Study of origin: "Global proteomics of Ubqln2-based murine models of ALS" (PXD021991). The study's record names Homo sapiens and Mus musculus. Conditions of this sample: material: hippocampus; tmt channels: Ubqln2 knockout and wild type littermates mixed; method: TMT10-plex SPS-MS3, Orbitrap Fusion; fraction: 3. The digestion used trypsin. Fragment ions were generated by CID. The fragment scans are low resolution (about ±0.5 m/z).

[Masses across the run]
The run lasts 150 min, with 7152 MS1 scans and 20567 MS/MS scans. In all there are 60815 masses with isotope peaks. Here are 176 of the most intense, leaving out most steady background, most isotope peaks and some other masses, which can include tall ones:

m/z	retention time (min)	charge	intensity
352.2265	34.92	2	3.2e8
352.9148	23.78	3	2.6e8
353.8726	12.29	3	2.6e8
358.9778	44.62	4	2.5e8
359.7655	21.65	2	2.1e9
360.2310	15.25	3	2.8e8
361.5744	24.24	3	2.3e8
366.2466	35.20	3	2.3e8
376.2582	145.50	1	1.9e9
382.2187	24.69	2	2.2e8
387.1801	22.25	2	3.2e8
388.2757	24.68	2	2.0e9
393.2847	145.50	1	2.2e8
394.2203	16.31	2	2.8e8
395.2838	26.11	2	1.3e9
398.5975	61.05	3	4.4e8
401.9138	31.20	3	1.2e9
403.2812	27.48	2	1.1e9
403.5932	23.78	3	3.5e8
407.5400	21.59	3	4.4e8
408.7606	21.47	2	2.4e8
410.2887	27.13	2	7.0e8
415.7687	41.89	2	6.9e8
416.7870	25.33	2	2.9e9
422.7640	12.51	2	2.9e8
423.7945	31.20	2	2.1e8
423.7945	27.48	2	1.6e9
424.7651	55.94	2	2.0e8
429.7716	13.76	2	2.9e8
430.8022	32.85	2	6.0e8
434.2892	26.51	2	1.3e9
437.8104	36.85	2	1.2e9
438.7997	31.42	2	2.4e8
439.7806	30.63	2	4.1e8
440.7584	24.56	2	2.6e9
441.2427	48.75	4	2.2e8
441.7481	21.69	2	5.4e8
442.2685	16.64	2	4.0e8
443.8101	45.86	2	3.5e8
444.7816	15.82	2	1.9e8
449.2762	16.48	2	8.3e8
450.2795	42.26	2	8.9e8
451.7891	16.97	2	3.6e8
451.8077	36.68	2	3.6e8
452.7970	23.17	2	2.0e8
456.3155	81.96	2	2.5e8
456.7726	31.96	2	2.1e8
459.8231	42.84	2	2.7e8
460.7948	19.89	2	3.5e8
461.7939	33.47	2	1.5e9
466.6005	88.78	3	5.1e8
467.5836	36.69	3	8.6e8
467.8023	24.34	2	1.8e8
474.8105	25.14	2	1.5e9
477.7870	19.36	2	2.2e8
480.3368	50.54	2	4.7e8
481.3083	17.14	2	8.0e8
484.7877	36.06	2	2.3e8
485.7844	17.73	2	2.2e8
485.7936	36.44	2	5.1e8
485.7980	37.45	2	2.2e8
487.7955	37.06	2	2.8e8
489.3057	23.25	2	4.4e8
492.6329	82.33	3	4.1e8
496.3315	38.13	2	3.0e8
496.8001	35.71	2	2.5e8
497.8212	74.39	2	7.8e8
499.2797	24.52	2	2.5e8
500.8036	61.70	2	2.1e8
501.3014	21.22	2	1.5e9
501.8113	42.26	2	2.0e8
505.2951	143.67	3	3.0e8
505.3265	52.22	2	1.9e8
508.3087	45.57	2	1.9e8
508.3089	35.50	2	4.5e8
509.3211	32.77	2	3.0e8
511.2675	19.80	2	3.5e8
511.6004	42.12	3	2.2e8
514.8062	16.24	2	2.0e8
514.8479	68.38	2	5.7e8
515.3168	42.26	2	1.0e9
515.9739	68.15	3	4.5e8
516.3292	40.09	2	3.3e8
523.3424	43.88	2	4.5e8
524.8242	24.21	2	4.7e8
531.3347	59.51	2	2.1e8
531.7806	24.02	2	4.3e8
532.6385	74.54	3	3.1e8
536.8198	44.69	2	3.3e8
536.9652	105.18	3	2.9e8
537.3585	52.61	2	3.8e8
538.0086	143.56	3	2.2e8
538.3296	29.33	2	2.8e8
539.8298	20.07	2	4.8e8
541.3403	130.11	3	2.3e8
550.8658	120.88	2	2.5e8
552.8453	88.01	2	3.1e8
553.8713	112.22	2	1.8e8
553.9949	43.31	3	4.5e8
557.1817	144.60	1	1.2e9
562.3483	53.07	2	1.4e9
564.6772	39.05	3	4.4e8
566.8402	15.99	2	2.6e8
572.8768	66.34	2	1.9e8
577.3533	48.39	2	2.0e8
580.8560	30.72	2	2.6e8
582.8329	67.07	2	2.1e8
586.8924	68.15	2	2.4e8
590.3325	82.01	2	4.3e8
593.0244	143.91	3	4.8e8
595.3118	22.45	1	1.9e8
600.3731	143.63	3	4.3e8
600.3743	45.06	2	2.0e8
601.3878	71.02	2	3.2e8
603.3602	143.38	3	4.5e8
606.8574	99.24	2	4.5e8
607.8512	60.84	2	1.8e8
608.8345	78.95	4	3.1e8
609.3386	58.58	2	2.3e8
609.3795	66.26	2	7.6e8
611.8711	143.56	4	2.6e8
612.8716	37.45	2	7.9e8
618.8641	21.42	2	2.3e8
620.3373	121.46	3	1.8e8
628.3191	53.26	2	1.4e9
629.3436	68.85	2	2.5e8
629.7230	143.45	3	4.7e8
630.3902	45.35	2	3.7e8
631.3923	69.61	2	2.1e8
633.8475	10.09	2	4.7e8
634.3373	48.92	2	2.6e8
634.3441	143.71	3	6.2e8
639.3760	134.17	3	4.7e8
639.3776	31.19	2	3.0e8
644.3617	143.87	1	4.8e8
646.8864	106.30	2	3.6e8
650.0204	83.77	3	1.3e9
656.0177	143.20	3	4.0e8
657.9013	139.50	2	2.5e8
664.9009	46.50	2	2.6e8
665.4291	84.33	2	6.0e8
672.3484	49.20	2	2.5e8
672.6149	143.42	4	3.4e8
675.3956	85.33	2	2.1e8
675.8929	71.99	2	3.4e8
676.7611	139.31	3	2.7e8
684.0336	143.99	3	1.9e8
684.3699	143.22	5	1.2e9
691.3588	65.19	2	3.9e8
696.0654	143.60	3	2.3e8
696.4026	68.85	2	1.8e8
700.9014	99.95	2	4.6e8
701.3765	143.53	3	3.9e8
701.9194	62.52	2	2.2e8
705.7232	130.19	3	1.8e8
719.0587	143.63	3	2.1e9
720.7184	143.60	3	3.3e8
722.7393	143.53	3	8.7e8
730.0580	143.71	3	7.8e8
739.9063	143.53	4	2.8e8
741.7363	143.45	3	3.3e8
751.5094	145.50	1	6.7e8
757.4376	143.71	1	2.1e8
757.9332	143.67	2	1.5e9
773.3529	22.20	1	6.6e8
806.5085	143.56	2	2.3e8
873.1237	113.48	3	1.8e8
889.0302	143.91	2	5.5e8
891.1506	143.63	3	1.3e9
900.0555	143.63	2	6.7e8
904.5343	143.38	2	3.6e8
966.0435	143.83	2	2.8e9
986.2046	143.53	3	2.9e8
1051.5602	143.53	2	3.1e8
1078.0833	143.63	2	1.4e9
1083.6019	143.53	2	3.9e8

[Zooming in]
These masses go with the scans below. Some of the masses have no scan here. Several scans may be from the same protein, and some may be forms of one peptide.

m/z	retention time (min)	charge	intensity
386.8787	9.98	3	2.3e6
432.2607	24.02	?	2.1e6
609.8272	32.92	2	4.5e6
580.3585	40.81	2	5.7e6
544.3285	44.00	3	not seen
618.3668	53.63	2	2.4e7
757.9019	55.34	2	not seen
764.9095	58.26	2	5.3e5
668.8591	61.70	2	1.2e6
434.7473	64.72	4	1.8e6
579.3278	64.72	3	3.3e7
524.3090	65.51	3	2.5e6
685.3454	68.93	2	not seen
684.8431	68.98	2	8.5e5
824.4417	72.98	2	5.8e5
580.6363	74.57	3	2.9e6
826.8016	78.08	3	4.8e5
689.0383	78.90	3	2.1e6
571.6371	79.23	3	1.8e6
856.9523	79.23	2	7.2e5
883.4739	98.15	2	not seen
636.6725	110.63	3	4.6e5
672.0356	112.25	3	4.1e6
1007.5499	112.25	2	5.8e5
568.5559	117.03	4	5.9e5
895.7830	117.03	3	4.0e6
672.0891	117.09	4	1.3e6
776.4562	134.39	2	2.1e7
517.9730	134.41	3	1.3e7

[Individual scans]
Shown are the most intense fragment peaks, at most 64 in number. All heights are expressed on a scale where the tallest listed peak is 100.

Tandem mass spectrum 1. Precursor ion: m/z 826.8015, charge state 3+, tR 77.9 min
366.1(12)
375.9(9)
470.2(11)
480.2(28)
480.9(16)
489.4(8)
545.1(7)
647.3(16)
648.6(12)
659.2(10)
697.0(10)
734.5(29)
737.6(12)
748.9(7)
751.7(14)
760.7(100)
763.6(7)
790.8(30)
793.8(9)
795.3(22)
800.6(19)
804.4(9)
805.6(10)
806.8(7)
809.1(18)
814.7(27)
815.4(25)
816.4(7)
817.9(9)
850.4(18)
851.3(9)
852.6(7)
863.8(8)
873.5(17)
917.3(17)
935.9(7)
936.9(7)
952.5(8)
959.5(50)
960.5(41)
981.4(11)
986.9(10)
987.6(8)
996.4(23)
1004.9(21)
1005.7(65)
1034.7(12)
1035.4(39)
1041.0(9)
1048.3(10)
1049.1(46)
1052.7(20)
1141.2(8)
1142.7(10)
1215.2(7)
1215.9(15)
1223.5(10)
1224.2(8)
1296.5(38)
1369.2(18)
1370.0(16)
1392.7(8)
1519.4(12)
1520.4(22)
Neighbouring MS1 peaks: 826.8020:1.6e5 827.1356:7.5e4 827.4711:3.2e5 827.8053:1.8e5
Peak labels: {"760.7": "b14++", "959.5": "y7", "734.5": "y5", "814.7": "y13++", "1004.9": "y16++", "809.1": "b15++", "873.5": "b16++", "647.3": "y4", "470.2": "b5", "659.2": "y10++", "805.6": "y13-H2O++", "489.4": "y2", "935.9": "b18-H2O++"}
Candidate: TPALSPQRPLTTQQPQSGTLK(+229.16)
Match confidence: 99%
Protein: Synapsin-2 (Syn2, Q64332)

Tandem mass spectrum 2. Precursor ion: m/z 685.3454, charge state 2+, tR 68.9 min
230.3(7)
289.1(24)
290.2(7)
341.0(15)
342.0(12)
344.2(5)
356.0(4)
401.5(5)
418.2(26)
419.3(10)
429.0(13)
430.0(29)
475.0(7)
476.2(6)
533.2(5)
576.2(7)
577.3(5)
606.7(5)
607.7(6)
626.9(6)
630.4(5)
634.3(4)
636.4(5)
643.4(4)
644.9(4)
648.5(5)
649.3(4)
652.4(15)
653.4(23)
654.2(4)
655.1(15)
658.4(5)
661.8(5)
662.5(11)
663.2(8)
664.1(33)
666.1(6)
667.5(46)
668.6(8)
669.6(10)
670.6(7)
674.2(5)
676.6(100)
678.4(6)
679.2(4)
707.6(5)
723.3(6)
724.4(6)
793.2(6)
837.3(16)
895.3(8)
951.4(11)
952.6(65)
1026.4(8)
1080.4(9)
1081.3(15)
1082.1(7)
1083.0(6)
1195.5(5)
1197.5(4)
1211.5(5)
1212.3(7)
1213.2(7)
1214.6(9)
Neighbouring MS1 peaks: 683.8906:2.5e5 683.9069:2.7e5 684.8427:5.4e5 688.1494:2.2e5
Peak labels: {"676.6": "prec-NH3++", "418.2": "y3", "289.1": "y2", "951.4": "b6", "419.3": "y3 isotope", "1080.4": "b7", "576.2": "b3", "475.0": "b2", "723.3": "b4", "793.2": "y6", "533.2": "y4", "344.2": "b1"}
Candidate: (+229.16)-NMTFIDENR isolated at M+1
Match confidence: 98%
Protein: Translation factor Guf1, mitochondrial (Guf1, Q8C3X4)

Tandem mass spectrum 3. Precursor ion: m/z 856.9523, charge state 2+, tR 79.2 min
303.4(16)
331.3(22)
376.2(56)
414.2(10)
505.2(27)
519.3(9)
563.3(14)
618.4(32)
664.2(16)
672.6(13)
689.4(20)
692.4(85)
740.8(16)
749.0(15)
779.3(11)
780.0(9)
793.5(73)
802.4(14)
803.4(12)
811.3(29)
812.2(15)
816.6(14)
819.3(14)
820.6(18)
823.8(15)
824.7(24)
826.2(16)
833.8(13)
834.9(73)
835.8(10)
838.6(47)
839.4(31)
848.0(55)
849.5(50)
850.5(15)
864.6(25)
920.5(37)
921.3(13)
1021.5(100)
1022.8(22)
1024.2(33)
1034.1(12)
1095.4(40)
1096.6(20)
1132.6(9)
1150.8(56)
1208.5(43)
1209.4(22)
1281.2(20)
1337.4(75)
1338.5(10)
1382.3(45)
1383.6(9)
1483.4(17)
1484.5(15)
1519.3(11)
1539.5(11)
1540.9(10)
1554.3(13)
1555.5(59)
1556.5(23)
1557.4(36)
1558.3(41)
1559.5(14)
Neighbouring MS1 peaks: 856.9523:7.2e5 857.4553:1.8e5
Peak labels: {"1021.5": "y7", "692.4": "b4", "1337.4": "b10", "793.5": "b5", "1150.8": "y8", "376.2": "y1", "848.0": "prec-H2O++", "849.5": "y5", "1382.3": "y10", "1208.5": "b9", "1095.4": "b8", "920.5": "y6", "1024.2": "b7", "618.4": "y3", "505.2": "y2", "864.6": "b6", "331.3": "b1", "1209.4": "b9 isotope", "689.4": "y4", "303.4": "a1", "850.5": "y5 isotope", "563.3": "b3", "921.3": "y6 isotope", "414.2": "b2-H2O", "1338.5": "b10 isotope", "1132.6": "y8-H2O"}
Candidate: (+229.16)-TTMETAC(+57.02)ALEK(+229.16)
Match confidence: 99%
Protein: F-box only protein 22 (Fbxo22, Q78JE5)

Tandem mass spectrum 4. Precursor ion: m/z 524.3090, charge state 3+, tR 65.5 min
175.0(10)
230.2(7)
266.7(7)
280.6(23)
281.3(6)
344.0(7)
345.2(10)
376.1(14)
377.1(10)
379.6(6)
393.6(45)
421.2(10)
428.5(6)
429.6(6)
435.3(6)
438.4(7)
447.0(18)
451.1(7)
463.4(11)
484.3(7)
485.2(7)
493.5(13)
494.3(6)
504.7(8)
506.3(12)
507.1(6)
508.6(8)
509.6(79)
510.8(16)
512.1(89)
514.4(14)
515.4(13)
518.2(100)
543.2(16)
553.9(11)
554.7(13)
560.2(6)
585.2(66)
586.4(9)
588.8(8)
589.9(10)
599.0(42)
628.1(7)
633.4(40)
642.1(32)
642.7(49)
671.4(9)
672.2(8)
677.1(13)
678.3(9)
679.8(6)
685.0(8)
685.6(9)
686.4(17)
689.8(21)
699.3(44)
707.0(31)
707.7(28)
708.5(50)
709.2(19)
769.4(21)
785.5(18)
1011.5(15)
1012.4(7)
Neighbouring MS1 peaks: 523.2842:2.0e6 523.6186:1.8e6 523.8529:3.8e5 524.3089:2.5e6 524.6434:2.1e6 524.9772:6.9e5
Peak labels: {"518.2": "prec-H2O+++", "585.2": "y5", "642.7": "b10++", "393.6": "y7++ or b5++", "699.3": "b11++", "599.0": "b9++", "633.4": "b10-H2O++", "280.6": "b3++", "689.8": "b11-H2O++", "769.4": "b5-NH3", "785.5": "y7", "686.4": "y6", "543.2": "b3-NH3", "1011.5": "y9", "376.1": "a2", "493.5": "b7++", "506.3": "y9++", "175.0": "y1", "589.9": "b9-H2O++", "628.1": "y11++", "1012.4": "y9 isotope", "344.0": "y6++", "560.2": "b3"}
Candidate: (+229.16)-SSRPEVTPISLR
Match confidence: 99%
Protein: GAS2-like protein 1 (Gas2l1, Q8JZP9)

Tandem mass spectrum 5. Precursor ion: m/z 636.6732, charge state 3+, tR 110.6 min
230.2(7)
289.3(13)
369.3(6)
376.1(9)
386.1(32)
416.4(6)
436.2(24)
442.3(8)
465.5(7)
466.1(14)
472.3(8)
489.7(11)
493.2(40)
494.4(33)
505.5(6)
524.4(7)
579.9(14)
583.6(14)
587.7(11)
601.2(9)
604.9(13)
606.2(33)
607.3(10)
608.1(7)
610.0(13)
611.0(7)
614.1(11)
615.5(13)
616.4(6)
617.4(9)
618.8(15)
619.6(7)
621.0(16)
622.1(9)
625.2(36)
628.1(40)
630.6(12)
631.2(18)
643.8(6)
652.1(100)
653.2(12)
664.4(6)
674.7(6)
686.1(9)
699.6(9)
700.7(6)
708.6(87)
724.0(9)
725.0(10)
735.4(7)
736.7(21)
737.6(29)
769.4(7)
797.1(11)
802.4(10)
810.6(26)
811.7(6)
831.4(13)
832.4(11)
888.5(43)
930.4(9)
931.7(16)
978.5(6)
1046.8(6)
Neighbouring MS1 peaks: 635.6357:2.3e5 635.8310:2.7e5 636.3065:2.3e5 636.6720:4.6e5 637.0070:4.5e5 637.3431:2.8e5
Peak labels: {"652.1": "b10++", "708.6": "b11++", "493.2": "y4", "606.2": "y5", "810.6": "b13++", "436.2": "y3", "736.7": "b12++", "831.4": "b6", "489.7": "y8++", "607.3": "y5 isotope", "930.4": "b7", "442.3": "b2", "735.4": "y6", "978.5": "y8"}
Candidate: (+229.16)-VISSSQVDQEIGFNR
Match confidence: 99%
Protein: E3 ubiquitin-protein ligase Praja-2 (Pja2, Q80U04)

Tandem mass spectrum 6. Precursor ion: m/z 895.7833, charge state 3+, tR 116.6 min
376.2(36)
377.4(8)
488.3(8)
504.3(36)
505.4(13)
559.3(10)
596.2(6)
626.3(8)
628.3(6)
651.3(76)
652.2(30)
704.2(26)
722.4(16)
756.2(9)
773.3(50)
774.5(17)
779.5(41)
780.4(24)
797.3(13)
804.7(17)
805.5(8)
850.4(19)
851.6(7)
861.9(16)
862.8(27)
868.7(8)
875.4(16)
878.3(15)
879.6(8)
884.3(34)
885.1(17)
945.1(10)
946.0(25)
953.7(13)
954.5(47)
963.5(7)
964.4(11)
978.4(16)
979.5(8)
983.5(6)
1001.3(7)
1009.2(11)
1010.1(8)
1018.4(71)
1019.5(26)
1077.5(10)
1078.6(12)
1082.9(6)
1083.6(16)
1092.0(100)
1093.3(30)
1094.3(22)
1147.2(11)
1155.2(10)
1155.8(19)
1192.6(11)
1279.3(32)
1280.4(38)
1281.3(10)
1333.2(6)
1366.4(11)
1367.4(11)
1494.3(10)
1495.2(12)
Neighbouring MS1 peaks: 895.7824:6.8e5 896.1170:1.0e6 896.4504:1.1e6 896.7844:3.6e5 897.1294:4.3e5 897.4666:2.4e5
Peak labels: {"1092.0": "b16++", "651.3": "y3", "1018.4": "b15++", "779.5": "y4", "376.2": "y1", "504.3": "y2", "1093.3": "b7", "652.2": "y3 isotope", "704.2": "b4-H2O or y10++", "780.4": "y4 isotope", "1094.3": "b7 isotope", "1155.8": "b17++ or y17-NH3++", "850.4": "b5", "804.7": "b11++", "978.4": "b6", "861.9": "b12++", "722.4": "b4", "875.4": "y5-NH3", "505.4": "y2 isotope", "797.3": "y11++", "559.3": "b3", "1077.5": "y7", "979.5": "b6 isotope", "488.3": "b2", "377.4": "y1 isotope", "851.6": "b5 isotope", "963.5": "y6", "596.2": "y8++"}
Candidate: (+229.16)-EEAYQQDWSQNNALQFQK(+229.16)
Match confidence: 99%
Protein: Glutamate receptor ionotropic, NMDA 2A (Grin2a, P35436)

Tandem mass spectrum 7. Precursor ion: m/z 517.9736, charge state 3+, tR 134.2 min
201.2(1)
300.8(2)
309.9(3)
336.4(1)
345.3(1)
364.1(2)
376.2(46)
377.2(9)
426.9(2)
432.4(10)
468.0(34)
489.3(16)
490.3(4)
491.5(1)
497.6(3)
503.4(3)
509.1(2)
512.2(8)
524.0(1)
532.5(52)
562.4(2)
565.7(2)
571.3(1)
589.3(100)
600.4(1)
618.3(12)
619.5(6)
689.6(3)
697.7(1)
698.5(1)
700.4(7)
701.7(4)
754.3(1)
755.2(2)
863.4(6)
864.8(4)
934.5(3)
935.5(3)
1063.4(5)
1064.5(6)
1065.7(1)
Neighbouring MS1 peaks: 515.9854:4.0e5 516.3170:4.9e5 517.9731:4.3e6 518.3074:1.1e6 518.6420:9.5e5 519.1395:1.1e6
Peak labels: {"589.3": "b8++", "532.5": "b7++", "376.2": "y1", "468.0": "b6++", "489.3": "y2", "618.3": "y3", "432.4": "b5++", "377.2": "y1 isotope", "512.2": "prec-H2O+++", "700.4": "b4", "619.5": "y3 isotope", "863.4": "b5", "1063.4": "b7", "490.3": "y2 isotope", "934.5": "b6", "309.9": "y3++"}
Candidate: (+229.16)-DIIEYAELK(+229.16)
Match confidence: 99%
Protein: Cytoplasmic FMR1-interacting protein 2 (Cyfip2, Q5SQX6)

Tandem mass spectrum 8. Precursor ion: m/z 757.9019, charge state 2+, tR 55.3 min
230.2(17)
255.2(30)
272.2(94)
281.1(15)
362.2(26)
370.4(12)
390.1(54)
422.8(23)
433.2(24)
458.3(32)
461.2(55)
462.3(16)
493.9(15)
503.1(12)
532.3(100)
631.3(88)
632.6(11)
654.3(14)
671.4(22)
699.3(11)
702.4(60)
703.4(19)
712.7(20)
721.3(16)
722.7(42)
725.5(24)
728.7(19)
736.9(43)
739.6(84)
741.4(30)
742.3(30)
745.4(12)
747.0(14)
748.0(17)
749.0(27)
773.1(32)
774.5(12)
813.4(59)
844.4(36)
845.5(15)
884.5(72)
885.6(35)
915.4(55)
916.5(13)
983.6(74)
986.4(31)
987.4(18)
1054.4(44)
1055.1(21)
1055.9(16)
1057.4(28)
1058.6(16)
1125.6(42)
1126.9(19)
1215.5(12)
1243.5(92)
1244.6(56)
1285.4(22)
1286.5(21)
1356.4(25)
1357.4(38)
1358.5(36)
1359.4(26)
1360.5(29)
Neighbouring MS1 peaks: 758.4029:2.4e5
Peak labels: {"532.3": "b3", "272.2": "y2", "1243.5": "b12", "631.3": "b4", "983.6": "y11", "884.5": "y10", "702.4": "b5", "813.4": "y9", "1244.6": "b12 isotope", "915.4": "b8", "461.2": "b2", "390.1": "b1", "1054.4": "y12", "1125.6": "y13", "844.4": "b7", "885.6": "y10 isotope", "458.3": "y4", "986.4": "b9", "742.3": "y8", "1057.4": "b10", "749.0": "prec-H2O++", "362.2": "a1", "433.2": "a2", "671.4": "y7", "703.4": "b5 isotope", "987.4": "b9 isotope", "462.3": "b2 isotope", "1058.6": "b10 isotope", "845.5": "b7 isotope", "654.3": "y7-NH3", "916.5": "b8 isotope", "745.4": "a6"}
Candidate: (+229.16)-C(+57.02)AAVAAAAAAGEPR
Match confidence: 99%
Protein: Inositol-trisphosphate 3-kinase A (Itpka, Q8R071)

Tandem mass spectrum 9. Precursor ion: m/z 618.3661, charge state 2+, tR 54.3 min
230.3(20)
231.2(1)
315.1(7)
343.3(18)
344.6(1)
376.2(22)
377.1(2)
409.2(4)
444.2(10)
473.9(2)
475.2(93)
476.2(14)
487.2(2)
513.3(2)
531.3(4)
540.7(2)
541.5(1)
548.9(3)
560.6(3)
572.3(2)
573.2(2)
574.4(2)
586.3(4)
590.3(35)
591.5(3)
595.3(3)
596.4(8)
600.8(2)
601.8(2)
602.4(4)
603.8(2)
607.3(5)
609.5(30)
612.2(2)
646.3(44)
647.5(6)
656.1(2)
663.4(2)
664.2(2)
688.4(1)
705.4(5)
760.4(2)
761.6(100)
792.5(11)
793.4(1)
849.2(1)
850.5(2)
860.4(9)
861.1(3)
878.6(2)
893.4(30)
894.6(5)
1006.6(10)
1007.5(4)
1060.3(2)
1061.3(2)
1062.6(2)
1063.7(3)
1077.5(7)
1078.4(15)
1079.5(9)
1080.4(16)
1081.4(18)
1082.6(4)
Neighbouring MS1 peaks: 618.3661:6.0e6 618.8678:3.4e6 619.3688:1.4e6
Peak labels: {"475.2": "y2", "646.3": "b4", "590.3": "y3", "893.4": "y6", "609.5": "prec-H2O++", "376.2": "y1", "343.3": "b1", "476.2": "y2 isotope", "792.5": "y5", "444.2": "b2", "860.4": "b6", "705.4": "y4", "531.3": "b3", "591.5": "y3 isotope", "572.3": "y3-H2O", "377.1": "y1 isotope", "793.4": "y5 isotope"}
Candidate: (+229.16)-LTSDDVK(+229.16)
Match confidence: 99%
Protein: Probable E3 ubiquitin-protein ligase HERC1 (HERC1, Q15751, Homo sapiens) (or a close relative)

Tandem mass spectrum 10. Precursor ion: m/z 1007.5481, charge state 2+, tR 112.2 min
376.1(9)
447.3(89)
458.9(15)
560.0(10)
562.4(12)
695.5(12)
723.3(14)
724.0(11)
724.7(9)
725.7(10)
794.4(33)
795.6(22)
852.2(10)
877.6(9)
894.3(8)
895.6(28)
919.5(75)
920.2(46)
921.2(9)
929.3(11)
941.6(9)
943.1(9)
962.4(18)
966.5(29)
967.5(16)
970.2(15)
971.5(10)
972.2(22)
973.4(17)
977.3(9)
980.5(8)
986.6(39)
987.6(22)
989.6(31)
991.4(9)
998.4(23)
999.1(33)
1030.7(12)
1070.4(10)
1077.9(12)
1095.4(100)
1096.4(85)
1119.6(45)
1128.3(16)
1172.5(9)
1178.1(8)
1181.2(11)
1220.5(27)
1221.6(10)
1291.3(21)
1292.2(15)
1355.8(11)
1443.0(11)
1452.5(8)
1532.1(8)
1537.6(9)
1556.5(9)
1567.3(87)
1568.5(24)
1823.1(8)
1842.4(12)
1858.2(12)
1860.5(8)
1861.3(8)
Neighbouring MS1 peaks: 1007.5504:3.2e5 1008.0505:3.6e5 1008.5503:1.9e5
Peak labels: {"1095.4": "b8", "447.3": "y2", "1096.4": "b8 isotope", "919.5": "y6", "1119.6": "y8", "794.4": "b5", "966.5": "b7", "895.6": "b6", "1220.5": "y9", "998.4": "prec-H2O++", "967.5": "b7 isotope", "723.3": "b4", "562.4": "y3", "1221.6": "y9 isotope", "376.1": "y1", "877.6": "b6-H2O", "1452.5": "b11"}
Candidate: (+229.16)-TQTYATAEPFIDAK(+229.16)
Match confidence: 99%
Protein: Synapsin-2 (Syn2, Q64332)

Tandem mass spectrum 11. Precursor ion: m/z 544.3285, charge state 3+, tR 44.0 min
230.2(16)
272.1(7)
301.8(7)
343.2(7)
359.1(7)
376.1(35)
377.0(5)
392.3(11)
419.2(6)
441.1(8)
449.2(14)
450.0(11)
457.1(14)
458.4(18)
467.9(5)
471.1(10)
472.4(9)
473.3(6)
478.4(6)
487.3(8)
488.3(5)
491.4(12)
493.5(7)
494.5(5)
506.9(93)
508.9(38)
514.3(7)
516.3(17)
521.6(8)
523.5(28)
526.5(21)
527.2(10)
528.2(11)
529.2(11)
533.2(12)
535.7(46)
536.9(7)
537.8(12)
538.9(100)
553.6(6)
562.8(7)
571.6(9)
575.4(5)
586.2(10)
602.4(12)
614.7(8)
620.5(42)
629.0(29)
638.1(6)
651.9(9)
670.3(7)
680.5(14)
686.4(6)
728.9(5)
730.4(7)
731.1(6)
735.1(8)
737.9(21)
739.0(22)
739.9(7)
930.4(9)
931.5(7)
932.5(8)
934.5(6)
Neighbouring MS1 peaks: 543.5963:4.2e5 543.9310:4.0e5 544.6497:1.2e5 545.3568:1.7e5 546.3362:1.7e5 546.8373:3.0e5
Peak labels: no ion series assigned
Candidate: none found

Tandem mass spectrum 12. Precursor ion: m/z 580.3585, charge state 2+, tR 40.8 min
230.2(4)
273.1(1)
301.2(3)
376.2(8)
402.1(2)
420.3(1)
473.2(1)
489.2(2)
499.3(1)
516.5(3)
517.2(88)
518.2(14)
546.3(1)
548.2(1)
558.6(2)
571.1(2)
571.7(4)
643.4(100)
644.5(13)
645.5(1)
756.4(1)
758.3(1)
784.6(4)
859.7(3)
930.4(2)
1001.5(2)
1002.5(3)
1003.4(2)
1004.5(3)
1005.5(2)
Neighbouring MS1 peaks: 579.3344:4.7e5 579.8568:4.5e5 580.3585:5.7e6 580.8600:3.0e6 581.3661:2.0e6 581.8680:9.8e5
Peak labels: {"643.4": "y4", "517.2": "b3", "518.2": "b3 isotope", "644.5": "y4 isotope", "376.2": "y1", "784.6": "b6", "859.7": "y6", "301.2": "b1", "402.1": "b2", "546.3": "y3"}
Candidate: (+229.16)-ATDPGIK(+229.16)
Match confidence: 99%
Protein: Clavesin-2 (Clvs2, Q8BG92)

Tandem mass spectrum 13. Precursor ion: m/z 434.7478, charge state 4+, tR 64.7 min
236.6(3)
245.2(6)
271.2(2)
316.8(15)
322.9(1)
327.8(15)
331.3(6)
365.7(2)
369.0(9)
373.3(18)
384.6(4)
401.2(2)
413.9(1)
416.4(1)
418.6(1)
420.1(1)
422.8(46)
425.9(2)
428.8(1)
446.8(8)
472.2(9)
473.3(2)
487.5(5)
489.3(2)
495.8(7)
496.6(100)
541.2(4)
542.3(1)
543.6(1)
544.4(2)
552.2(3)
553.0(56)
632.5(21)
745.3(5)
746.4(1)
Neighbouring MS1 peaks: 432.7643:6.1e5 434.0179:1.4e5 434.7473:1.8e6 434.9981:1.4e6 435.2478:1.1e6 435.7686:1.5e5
Peak labels: {"496.6": "y6++", "553.0": "y7++", "422.8": "y5++", "632.5": "b5 or y8++", "373.3": "b6++ or a3", "316.8": "b5++", "369.0": "y7+++", "472.2": "b4", "446.8": "b7++", "331.3": "y6+++", "745.3": "b6", "401.2": "b3", "473.3": "b4 isotope", "746.4": "b6 isotope"}
Candidate: (+229.16)-GGGAC(+57.02)LFNRPTK(+229.16)
Match confidence: 99%
Protein: Disintegrin and metalloproteinase domain-containing protein 23 (Adam23, Q9R1V7)

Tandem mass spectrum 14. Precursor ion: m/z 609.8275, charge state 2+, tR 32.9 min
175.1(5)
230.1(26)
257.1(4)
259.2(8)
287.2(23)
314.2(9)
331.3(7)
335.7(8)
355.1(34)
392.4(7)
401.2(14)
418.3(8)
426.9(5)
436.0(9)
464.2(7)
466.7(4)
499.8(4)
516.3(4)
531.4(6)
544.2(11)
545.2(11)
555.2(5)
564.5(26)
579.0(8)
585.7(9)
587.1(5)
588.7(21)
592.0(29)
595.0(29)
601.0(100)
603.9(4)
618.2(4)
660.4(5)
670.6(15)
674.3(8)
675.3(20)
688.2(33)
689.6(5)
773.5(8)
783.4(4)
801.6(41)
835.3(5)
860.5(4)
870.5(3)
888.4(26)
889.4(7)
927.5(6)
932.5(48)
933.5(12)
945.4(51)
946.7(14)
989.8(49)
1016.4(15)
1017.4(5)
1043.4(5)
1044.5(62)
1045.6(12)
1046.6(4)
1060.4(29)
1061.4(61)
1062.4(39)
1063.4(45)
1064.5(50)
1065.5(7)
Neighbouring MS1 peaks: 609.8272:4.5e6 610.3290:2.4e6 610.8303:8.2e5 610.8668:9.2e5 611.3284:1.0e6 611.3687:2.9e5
Peak labels: {"601.0": "prec-H2O++", "1044.5": "b9", "945.4": "b8", "932.5": "y9", "688.2": "b5", "888.4": "b7", "287.2": "b1", "675.3": "y7", "401.2": "y4-NH3", "933.5": "y9 isotope", "1045.6": "b9 isotope", "544.2": "b3", "314.2": "y3-NH3", "773.5": "a6", "259.2": "a1", "331.3": "y3", "889.4": "b7 isotope", "927.5": "b8-H2O", "531.4": "y5", "835.3": "y8", "175.1": "y1", "783.4": "b6-H2O", "466.7": "y9++", "516.3": "a3", "860.5": "a7", "870.5": "b7-H2O"}
Candidate: (+229.16)-GPC(+57.02)GSLSGVR
Match confidence: 99%
Protein: Protein PRRC2C (Prrc2c, Q3TLH4)

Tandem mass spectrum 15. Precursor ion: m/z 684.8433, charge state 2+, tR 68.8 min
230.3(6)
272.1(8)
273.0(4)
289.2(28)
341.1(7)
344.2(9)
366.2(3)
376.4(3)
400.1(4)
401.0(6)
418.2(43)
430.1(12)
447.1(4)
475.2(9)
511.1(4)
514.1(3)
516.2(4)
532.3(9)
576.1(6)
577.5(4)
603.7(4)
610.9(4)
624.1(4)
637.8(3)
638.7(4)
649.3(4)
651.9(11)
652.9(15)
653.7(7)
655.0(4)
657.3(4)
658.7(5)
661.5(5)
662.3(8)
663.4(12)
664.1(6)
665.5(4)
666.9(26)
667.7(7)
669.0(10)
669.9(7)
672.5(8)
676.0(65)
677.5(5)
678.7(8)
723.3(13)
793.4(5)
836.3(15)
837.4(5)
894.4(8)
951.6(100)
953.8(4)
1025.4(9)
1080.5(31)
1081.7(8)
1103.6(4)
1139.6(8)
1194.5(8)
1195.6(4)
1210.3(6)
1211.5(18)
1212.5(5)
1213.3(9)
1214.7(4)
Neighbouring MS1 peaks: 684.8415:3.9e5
Peak labels: {"951.6": "b6", "676.0": "prec-H2O++", "418.2": "y3", "1080.5": "b7", "289.2": "y2", "836.3": "b5", "723.3": "b4", "1025.4": "y8", "475.2": "b2", "344.2": "b1", "894.4": "y7", "1194.5": "b8", "272.1": "y2-NH3", "576.1": "b3", "837.4": "b5 isotope", "793.4": "y6", "516.2": "y4-NH3", "400.1": "y3-H2O", "1195.6": "b8 isotope"}
Candidate: (+229.16)-NMTFIDENR
Match confidence: 99%
Protein: Translation factor Guf1, mitochondrial (Guf1, Q8C3X4)

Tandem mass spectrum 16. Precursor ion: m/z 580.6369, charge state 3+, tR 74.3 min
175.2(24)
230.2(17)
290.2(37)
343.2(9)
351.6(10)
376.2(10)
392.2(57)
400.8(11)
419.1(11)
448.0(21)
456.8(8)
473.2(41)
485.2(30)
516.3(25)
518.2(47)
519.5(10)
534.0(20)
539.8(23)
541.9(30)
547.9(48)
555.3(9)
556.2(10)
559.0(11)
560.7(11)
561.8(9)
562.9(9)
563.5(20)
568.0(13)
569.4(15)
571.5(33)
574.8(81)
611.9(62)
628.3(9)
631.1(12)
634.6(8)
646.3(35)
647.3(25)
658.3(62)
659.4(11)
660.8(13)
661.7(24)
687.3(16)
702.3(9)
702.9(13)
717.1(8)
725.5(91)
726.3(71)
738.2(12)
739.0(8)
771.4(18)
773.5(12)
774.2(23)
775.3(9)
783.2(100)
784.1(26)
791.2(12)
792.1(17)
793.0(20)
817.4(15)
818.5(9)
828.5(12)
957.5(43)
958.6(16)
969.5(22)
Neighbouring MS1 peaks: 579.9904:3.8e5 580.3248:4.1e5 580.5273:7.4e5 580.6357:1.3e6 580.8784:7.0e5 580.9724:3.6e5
Peak labels: {"783.2": "y6 or b12++", "574.8": "prec-H2O+++", "658.3": "b4", "611.9": "b9++", "392.2": "y6++", "547.9": "b8++", "518.2": "y4", "957.5": "b7", "290.2": "y2", "646.3": "y5", "541.9": "y9++", "485.2": "y8++", "661.7": "b10++", "175.2": "y1", "969.5": "y8", "771.4": "b5", "958.6": "b7 isotope", "828.5": "b6", "419.1": "y3", "659.4": "b4 isotope", "628.3": "y5-H2O", "456.8": "y7++"}
Candidate: (+229.16)-SMPLIGEHQVEDR
Match confidence: 99%
Protein: Synapsin-2 (Syn2, Q64332)

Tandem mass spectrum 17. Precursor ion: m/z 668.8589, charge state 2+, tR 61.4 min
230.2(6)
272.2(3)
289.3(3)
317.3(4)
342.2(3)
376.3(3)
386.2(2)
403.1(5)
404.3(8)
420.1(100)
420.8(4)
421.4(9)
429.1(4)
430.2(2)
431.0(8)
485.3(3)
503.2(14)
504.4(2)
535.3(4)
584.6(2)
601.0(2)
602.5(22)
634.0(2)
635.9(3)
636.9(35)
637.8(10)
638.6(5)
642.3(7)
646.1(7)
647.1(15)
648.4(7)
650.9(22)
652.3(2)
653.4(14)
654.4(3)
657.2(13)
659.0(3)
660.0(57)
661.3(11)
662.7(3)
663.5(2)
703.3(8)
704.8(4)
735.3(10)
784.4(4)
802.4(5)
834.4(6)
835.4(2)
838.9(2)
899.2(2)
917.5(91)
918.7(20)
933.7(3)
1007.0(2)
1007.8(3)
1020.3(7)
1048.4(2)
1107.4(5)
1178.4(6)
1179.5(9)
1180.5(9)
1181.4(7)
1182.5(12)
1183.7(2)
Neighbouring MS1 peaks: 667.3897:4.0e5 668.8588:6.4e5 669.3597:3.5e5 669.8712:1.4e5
Peak labels: {"420.1": "y4", "917.5": "b7", "660.0": "prec-H2O++", "602.5": "b4", "503.2": "b3", "735.3": "y7", "404.3": "b2", "703.3": "b5", "834.4": "y8", "802.4": "b6", "403.1": "y4-NH3", "317.3": "b1", "535.3": "y5", "784.4": "b6-H2O", "485.3": "b3-H2O", "376.3": "a2", "386.2": "b2-H2O", "835.4": "y8 isotope", "1048.4": "b8"}
Candidate: (+229.16)-SSVVTVDMGGR
Match confidence: 99%
Protein: von Willebrand factor A domain-containing protein 8 (Vwa8, Q8CC88)

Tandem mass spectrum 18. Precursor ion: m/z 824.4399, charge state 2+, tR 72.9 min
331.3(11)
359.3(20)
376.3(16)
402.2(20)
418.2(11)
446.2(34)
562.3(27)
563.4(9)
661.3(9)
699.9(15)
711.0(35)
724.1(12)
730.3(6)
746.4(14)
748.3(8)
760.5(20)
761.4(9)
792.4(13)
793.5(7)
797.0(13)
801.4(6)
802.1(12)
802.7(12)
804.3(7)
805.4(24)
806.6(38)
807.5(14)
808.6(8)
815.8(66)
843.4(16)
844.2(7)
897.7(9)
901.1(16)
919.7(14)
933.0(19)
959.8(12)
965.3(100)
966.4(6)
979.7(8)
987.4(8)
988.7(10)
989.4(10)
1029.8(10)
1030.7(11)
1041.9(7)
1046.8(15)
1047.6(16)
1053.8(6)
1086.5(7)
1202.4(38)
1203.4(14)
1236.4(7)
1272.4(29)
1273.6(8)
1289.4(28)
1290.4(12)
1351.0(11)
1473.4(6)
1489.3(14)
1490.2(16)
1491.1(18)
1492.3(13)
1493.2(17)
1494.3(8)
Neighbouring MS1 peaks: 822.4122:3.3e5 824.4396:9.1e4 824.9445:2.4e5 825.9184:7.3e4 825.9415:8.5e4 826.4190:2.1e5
Peak labels: {"815.8": "prec-H2O++", "1202.4": "y9", "446.2": "b2", "1272.4": "b10", "1289.4": "y10", "562.3": "y3", "805.4": "y6", "359.3": "b1 or y1-NH3", "376.3": "y1", "843.4": "b5", "919.7": "y7", "1203.4": "y9 isotope", "1290.4": "y10 isotope", "331.3": "a1", "418.2": "a2", "563.4": "y3 isotope", "661.3": "y4", "987.4": "b7", "748.3": "y5", "1086.5": "b8", "844.2": "b5 isotope", "730.3": "y5-H2O"}
Candidate: (+229.16)-ESPWNGSVGEK(+229.16)
Match confidence: 99%
Protein: Probable E3 ubiquitin-protein ligase HERC1 (HERC1, Q15751, Homo sapiens)

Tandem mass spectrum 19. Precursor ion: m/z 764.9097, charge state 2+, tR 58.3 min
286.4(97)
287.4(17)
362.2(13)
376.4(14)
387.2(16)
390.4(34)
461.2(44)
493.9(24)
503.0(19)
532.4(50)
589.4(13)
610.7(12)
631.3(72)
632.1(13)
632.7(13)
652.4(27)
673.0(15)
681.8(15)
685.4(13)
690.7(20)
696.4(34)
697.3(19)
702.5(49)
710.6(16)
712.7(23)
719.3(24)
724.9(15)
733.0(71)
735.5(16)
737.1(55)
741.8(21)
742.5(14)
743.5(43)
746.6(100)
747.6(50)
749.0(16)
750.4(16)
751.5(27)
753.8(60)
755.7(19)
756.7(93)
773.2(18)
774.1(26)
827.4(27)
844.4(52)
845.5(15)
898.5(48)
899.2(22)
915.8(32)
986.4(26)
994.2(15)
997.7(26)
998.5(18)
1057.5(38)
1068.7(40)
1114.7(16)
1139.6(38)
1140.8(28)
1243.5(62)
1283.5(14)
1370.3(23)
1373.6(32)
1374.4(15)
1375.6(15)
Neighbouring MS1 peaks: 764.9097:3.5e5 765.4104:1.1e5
Against scan 8, the neutral mass is about 14.02 Da heavier. Recurring here: scan 8's b2, b3, b4, b5, b7, b9, b10 and b12. Moved by the same mass: that scan's y2 to 286.4, y7 to 685.4, y9 to 827.4, y10 to 898.5, y11 to 997.7.
Peak labels: {"286.4": "y2", "631.3": "b4", "1243.5": "b12", "844.4": "b7", "532.4": "b3", "702.5": "b5", "898.5": "y10", "461.2": "b2", "1068.7": "y12", "1057.5": "b10", "1139.6": "y13", "390.4": "b1", "1140.8": "y13 isotope", "827.4": "y9", "997.7": "y11", "986.4": "b9", "773.2": "b6", "998.5": "y11 isotope", "1114.7": "b11", "845.5": "b7 isotope", "685.4": "y7", "362.2": "a1"}
Candidate: (+229.16)-C(+57.02)AAVAAAAAAGEPR(+14.02)
Match confidence: 85%
Lower-ranked matches: something unlisted (15%)
Protein: Inositol-trisphosphate 3-kinase A (Itpka, Q8R071)

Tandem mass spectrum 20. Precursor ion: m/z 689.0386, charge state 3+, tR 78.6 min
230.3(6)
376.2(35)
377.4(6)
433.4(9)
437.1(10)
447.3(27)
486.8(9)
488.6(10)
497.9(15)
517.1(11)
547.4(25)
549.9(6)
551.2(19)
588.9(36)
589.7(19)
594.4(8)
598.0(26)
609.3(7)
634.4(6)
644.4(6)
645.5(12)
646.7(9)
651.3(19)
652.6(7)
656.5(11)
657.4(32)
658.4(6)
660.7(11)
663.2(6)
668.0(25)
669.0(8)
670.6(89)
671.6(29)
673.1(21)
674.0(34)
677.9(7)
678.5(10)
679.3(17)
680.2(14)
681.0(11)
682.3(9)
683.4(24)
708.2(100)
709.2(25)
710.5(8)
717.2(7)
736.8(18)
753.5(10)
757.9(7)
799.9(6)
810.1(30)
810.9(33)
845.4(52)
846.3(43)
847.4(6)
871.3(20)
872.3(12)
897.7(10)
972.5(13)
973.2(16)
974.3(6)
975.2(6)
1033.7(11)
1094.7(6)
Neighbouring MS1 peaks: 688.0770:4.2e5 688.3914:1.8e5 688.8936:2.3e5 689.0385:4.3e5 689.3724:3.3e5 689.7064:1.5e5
Peak labels: {"708.2": "y5", "845.4": "b15++ or b7-H2O", "588.9": "b10-H2O++", "376.2": "y1", "810.1": "b14++", "447.3": "y2", "598.0": "b10++", "547.4": "b9++", "871.3": "y6", "651.3": "y4", "551.2": "b3", "736.8": "b13++", "679.3": "b11++", "497.9": "b8++", "972.5": "y7", "872.3": "y6 isotope", "488.6": "b8-H2O++", "486.8": "y7++", "757.9": "y13++"}
Candidate: (+229.16)-HLAPGGTMVTYGGM(+15.99)AK(+229.16)
Match confidence: 99%
Protein: Enoyl-[acyl-carrier-protein] reductase, mitochondrial (Mecr, Q9DCS3)

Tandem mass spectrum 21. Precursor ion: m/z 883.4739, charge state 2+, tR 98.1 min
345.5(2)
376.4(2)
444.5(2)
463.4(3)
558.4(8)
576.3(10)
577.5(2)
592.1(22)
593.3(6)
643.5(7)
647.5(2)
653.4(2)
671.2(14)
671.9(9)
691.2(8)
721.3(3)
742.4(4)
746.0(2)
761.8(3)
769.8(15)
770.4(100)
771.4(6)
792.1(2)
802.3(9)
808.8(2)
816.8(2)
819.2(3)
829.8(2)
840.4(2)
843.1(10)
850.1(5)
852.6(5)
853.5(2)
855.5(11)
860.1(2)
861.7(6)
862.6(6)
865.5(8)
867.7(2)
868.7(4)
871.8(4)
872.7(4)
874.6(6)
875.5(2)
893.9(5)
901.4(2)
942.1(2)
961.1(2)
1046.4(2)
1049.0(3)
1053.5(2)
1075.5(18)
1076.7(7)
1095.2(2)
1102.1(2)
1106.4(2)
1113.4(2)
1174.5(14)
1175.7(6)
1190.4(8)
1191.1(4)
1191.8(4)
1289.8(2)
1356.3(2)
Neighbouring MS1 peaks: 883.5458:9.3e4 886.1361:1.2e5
Peak labels: {"770.4": "b5-H2O", "592.1": "b3", "1075.5": "y8", "1174.5": "y9", "576.3": "y3", "1190.4": "b9", "691.2": "b4", "771.4": "b5-H2O isotope", "1175.7": "y9 isotope", "593.3": "b3 isotope", "577.5": "y3 isotope"}
Candidate: (+229.16)-SC(+57.02)DVPSVTDLSK(+229.16)
Match confidence: 99%
Protein: SAM and SH3 domain-containing protein 1 (Sash1, P59808)

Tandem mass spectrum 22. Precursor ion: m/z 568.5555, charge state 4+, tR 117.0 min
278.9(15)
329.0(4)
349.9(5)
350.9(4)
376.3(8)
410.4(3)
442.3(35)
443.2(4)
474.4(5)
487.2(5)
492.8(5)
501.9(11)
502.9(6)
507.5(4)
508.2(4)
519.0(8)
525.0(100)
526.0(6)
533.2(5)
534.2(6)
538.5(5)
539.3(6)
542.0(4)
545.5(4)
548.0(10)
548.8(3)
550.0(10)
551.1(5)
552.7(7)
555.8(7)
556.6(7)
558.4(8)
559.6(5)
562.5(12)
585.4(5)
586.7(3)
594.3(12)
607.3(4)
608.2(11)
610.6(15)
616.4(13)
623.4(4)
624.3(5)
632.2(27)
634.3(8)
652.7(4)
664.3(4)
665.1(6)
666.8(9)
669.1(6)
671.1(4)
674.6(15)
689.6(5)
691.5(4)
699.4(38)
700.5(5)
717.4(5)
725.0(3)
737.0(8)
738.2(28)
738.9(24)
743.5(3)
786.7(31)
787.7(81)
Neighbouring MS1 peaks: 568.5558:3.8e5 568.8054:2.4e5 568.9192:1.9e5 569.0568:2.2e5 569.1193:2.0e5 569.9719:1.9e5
Peak labels: no ion series assigned
Candidate: no reliable match

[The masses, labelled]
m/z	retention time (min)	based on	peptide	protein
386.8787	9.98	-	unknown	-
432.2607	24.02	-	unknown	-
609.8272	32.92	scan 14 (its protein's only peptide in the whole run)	(+229.16)-GPC(+57.02)GSLSGVR	Prrc2c (rests on one peptide)
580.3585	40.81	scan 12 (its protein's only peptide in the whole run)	(+229.16)-ATDPGIK(+229.16)	Clvs2 (rests on one peptide)
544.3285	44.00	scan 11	unknown	-
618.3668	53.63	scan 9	(+229.16)-LTSDDVK(+229.16)	HERC1 (or a close relative)
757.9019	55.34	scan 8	(+229.16)-C(+57.02)AAVAAAAAAGEPR	Itpka
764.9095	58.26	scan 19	(+229.16)-C(+57.02)AAVAAAAAAGEPR(+14.02)	Itpka
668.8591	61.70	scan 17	(+229.16)-SSVVTVDMGGR	Vwa8
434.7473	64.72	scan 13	(+229.16)-GGGAC(+57.02)LFNRPTK(+229.16)	Adam23
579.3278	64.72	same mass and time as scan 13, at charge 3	(+229.16)-GGGAC(+57.02)LFNRPTK(+229.16)	Adam23
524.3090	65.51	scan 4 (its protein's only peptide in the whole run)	(+229.16)-SSRPEVTPISLR	Gas2l1 (rests on one peptide)
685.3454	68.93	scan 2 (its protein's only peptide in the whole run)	(+229.16)-NMTFIDENR isolated at M+1	Guf1 (rests on one peptide)
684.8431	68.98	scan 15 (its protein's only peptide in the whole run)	(+229.16)-NMTFIDENR	Guf1 (rests on one peptide)
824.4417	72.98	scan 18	(+229.16)-ESPWNGSVGEK(+229.16)	HERC1
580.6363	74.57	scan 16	(+229.16)-SMPLIGEHQVEDR	Syn2
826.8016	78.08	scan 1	TPALSPQRPLTTQQPQSGTLK(+229.16)	Syn2
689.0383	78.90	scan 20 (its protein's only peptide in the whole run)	(+229.16)-HLAPGGTMVTYGGM(+15.99)AK(+229.16)	Mecr (rests on one peptide)
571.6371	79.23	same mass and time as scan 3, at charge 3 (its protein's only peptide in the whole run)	(+229.16)-TTMETAC(+57.02)ALEK(+229.16)	Fbxo22 (rests on one peptide)
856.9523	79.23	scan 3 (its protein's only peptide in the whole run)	(+229.16)-TTMETAC(+57.02)ALEK(+229.16)	Fbxo22 (rests on one peptide)
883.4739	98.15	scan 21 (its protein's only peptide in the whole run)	(+229.16)-SC(+57.02)DVPSVTDLSK(+229.16)	Sash1 (rests on one peptide)
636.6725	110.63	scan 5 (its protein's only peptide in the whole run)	(+229.16)-VISSSQVDQEIGFNR	Pja2 (rests on one peptide)
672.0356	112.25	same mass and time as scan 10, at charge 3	(+229.16)-TQTYATAEPFIDAK(+229.16)	Syn2
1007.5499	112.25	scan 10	(+229.16)-TQTYATAEPFIDAK(+229.16)	Syn2
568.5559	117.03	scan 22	unknown	-
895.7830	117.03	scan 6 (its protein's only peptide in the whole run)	(+229.16)-EEAYQQDWSQNNALQFQK(+229.16)	Grin2a (rests on one peptide)
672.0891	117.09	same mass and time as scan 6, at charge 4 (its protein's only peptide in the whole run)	(+229.16)-EEAYQQDWSQNNALQFQK(+229.16)	Grin2a (rests on one peptide)
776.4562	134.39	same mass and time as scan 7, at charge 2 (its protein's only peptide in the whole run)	(+229.16)-DIIEYAELK(+229.16)	Cyfip2 (rests on one peptide)
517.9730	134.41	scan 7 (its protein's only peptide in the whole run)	(+229.16)-DIIEYAELK(+229.16)	Cyfip2 (rests on one peptide)

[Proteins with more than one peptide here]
- Scans 1, 10 and 16: 3 peptides of Synapsin-2 (Syn2, Q64332). These scans cover residues 299-312, 392-404 and 422-442 of its 586 residues.
- Scans 9 and 18: 2 peptides of Probable E3 ubiquitin-protein ligase HERC1 (HERC1, Q15751, Homo sapiens). These scans cover residues 1039-1049 and 2444-2450 of its 4861 residues. 1 of the peptides could also come from a close relative.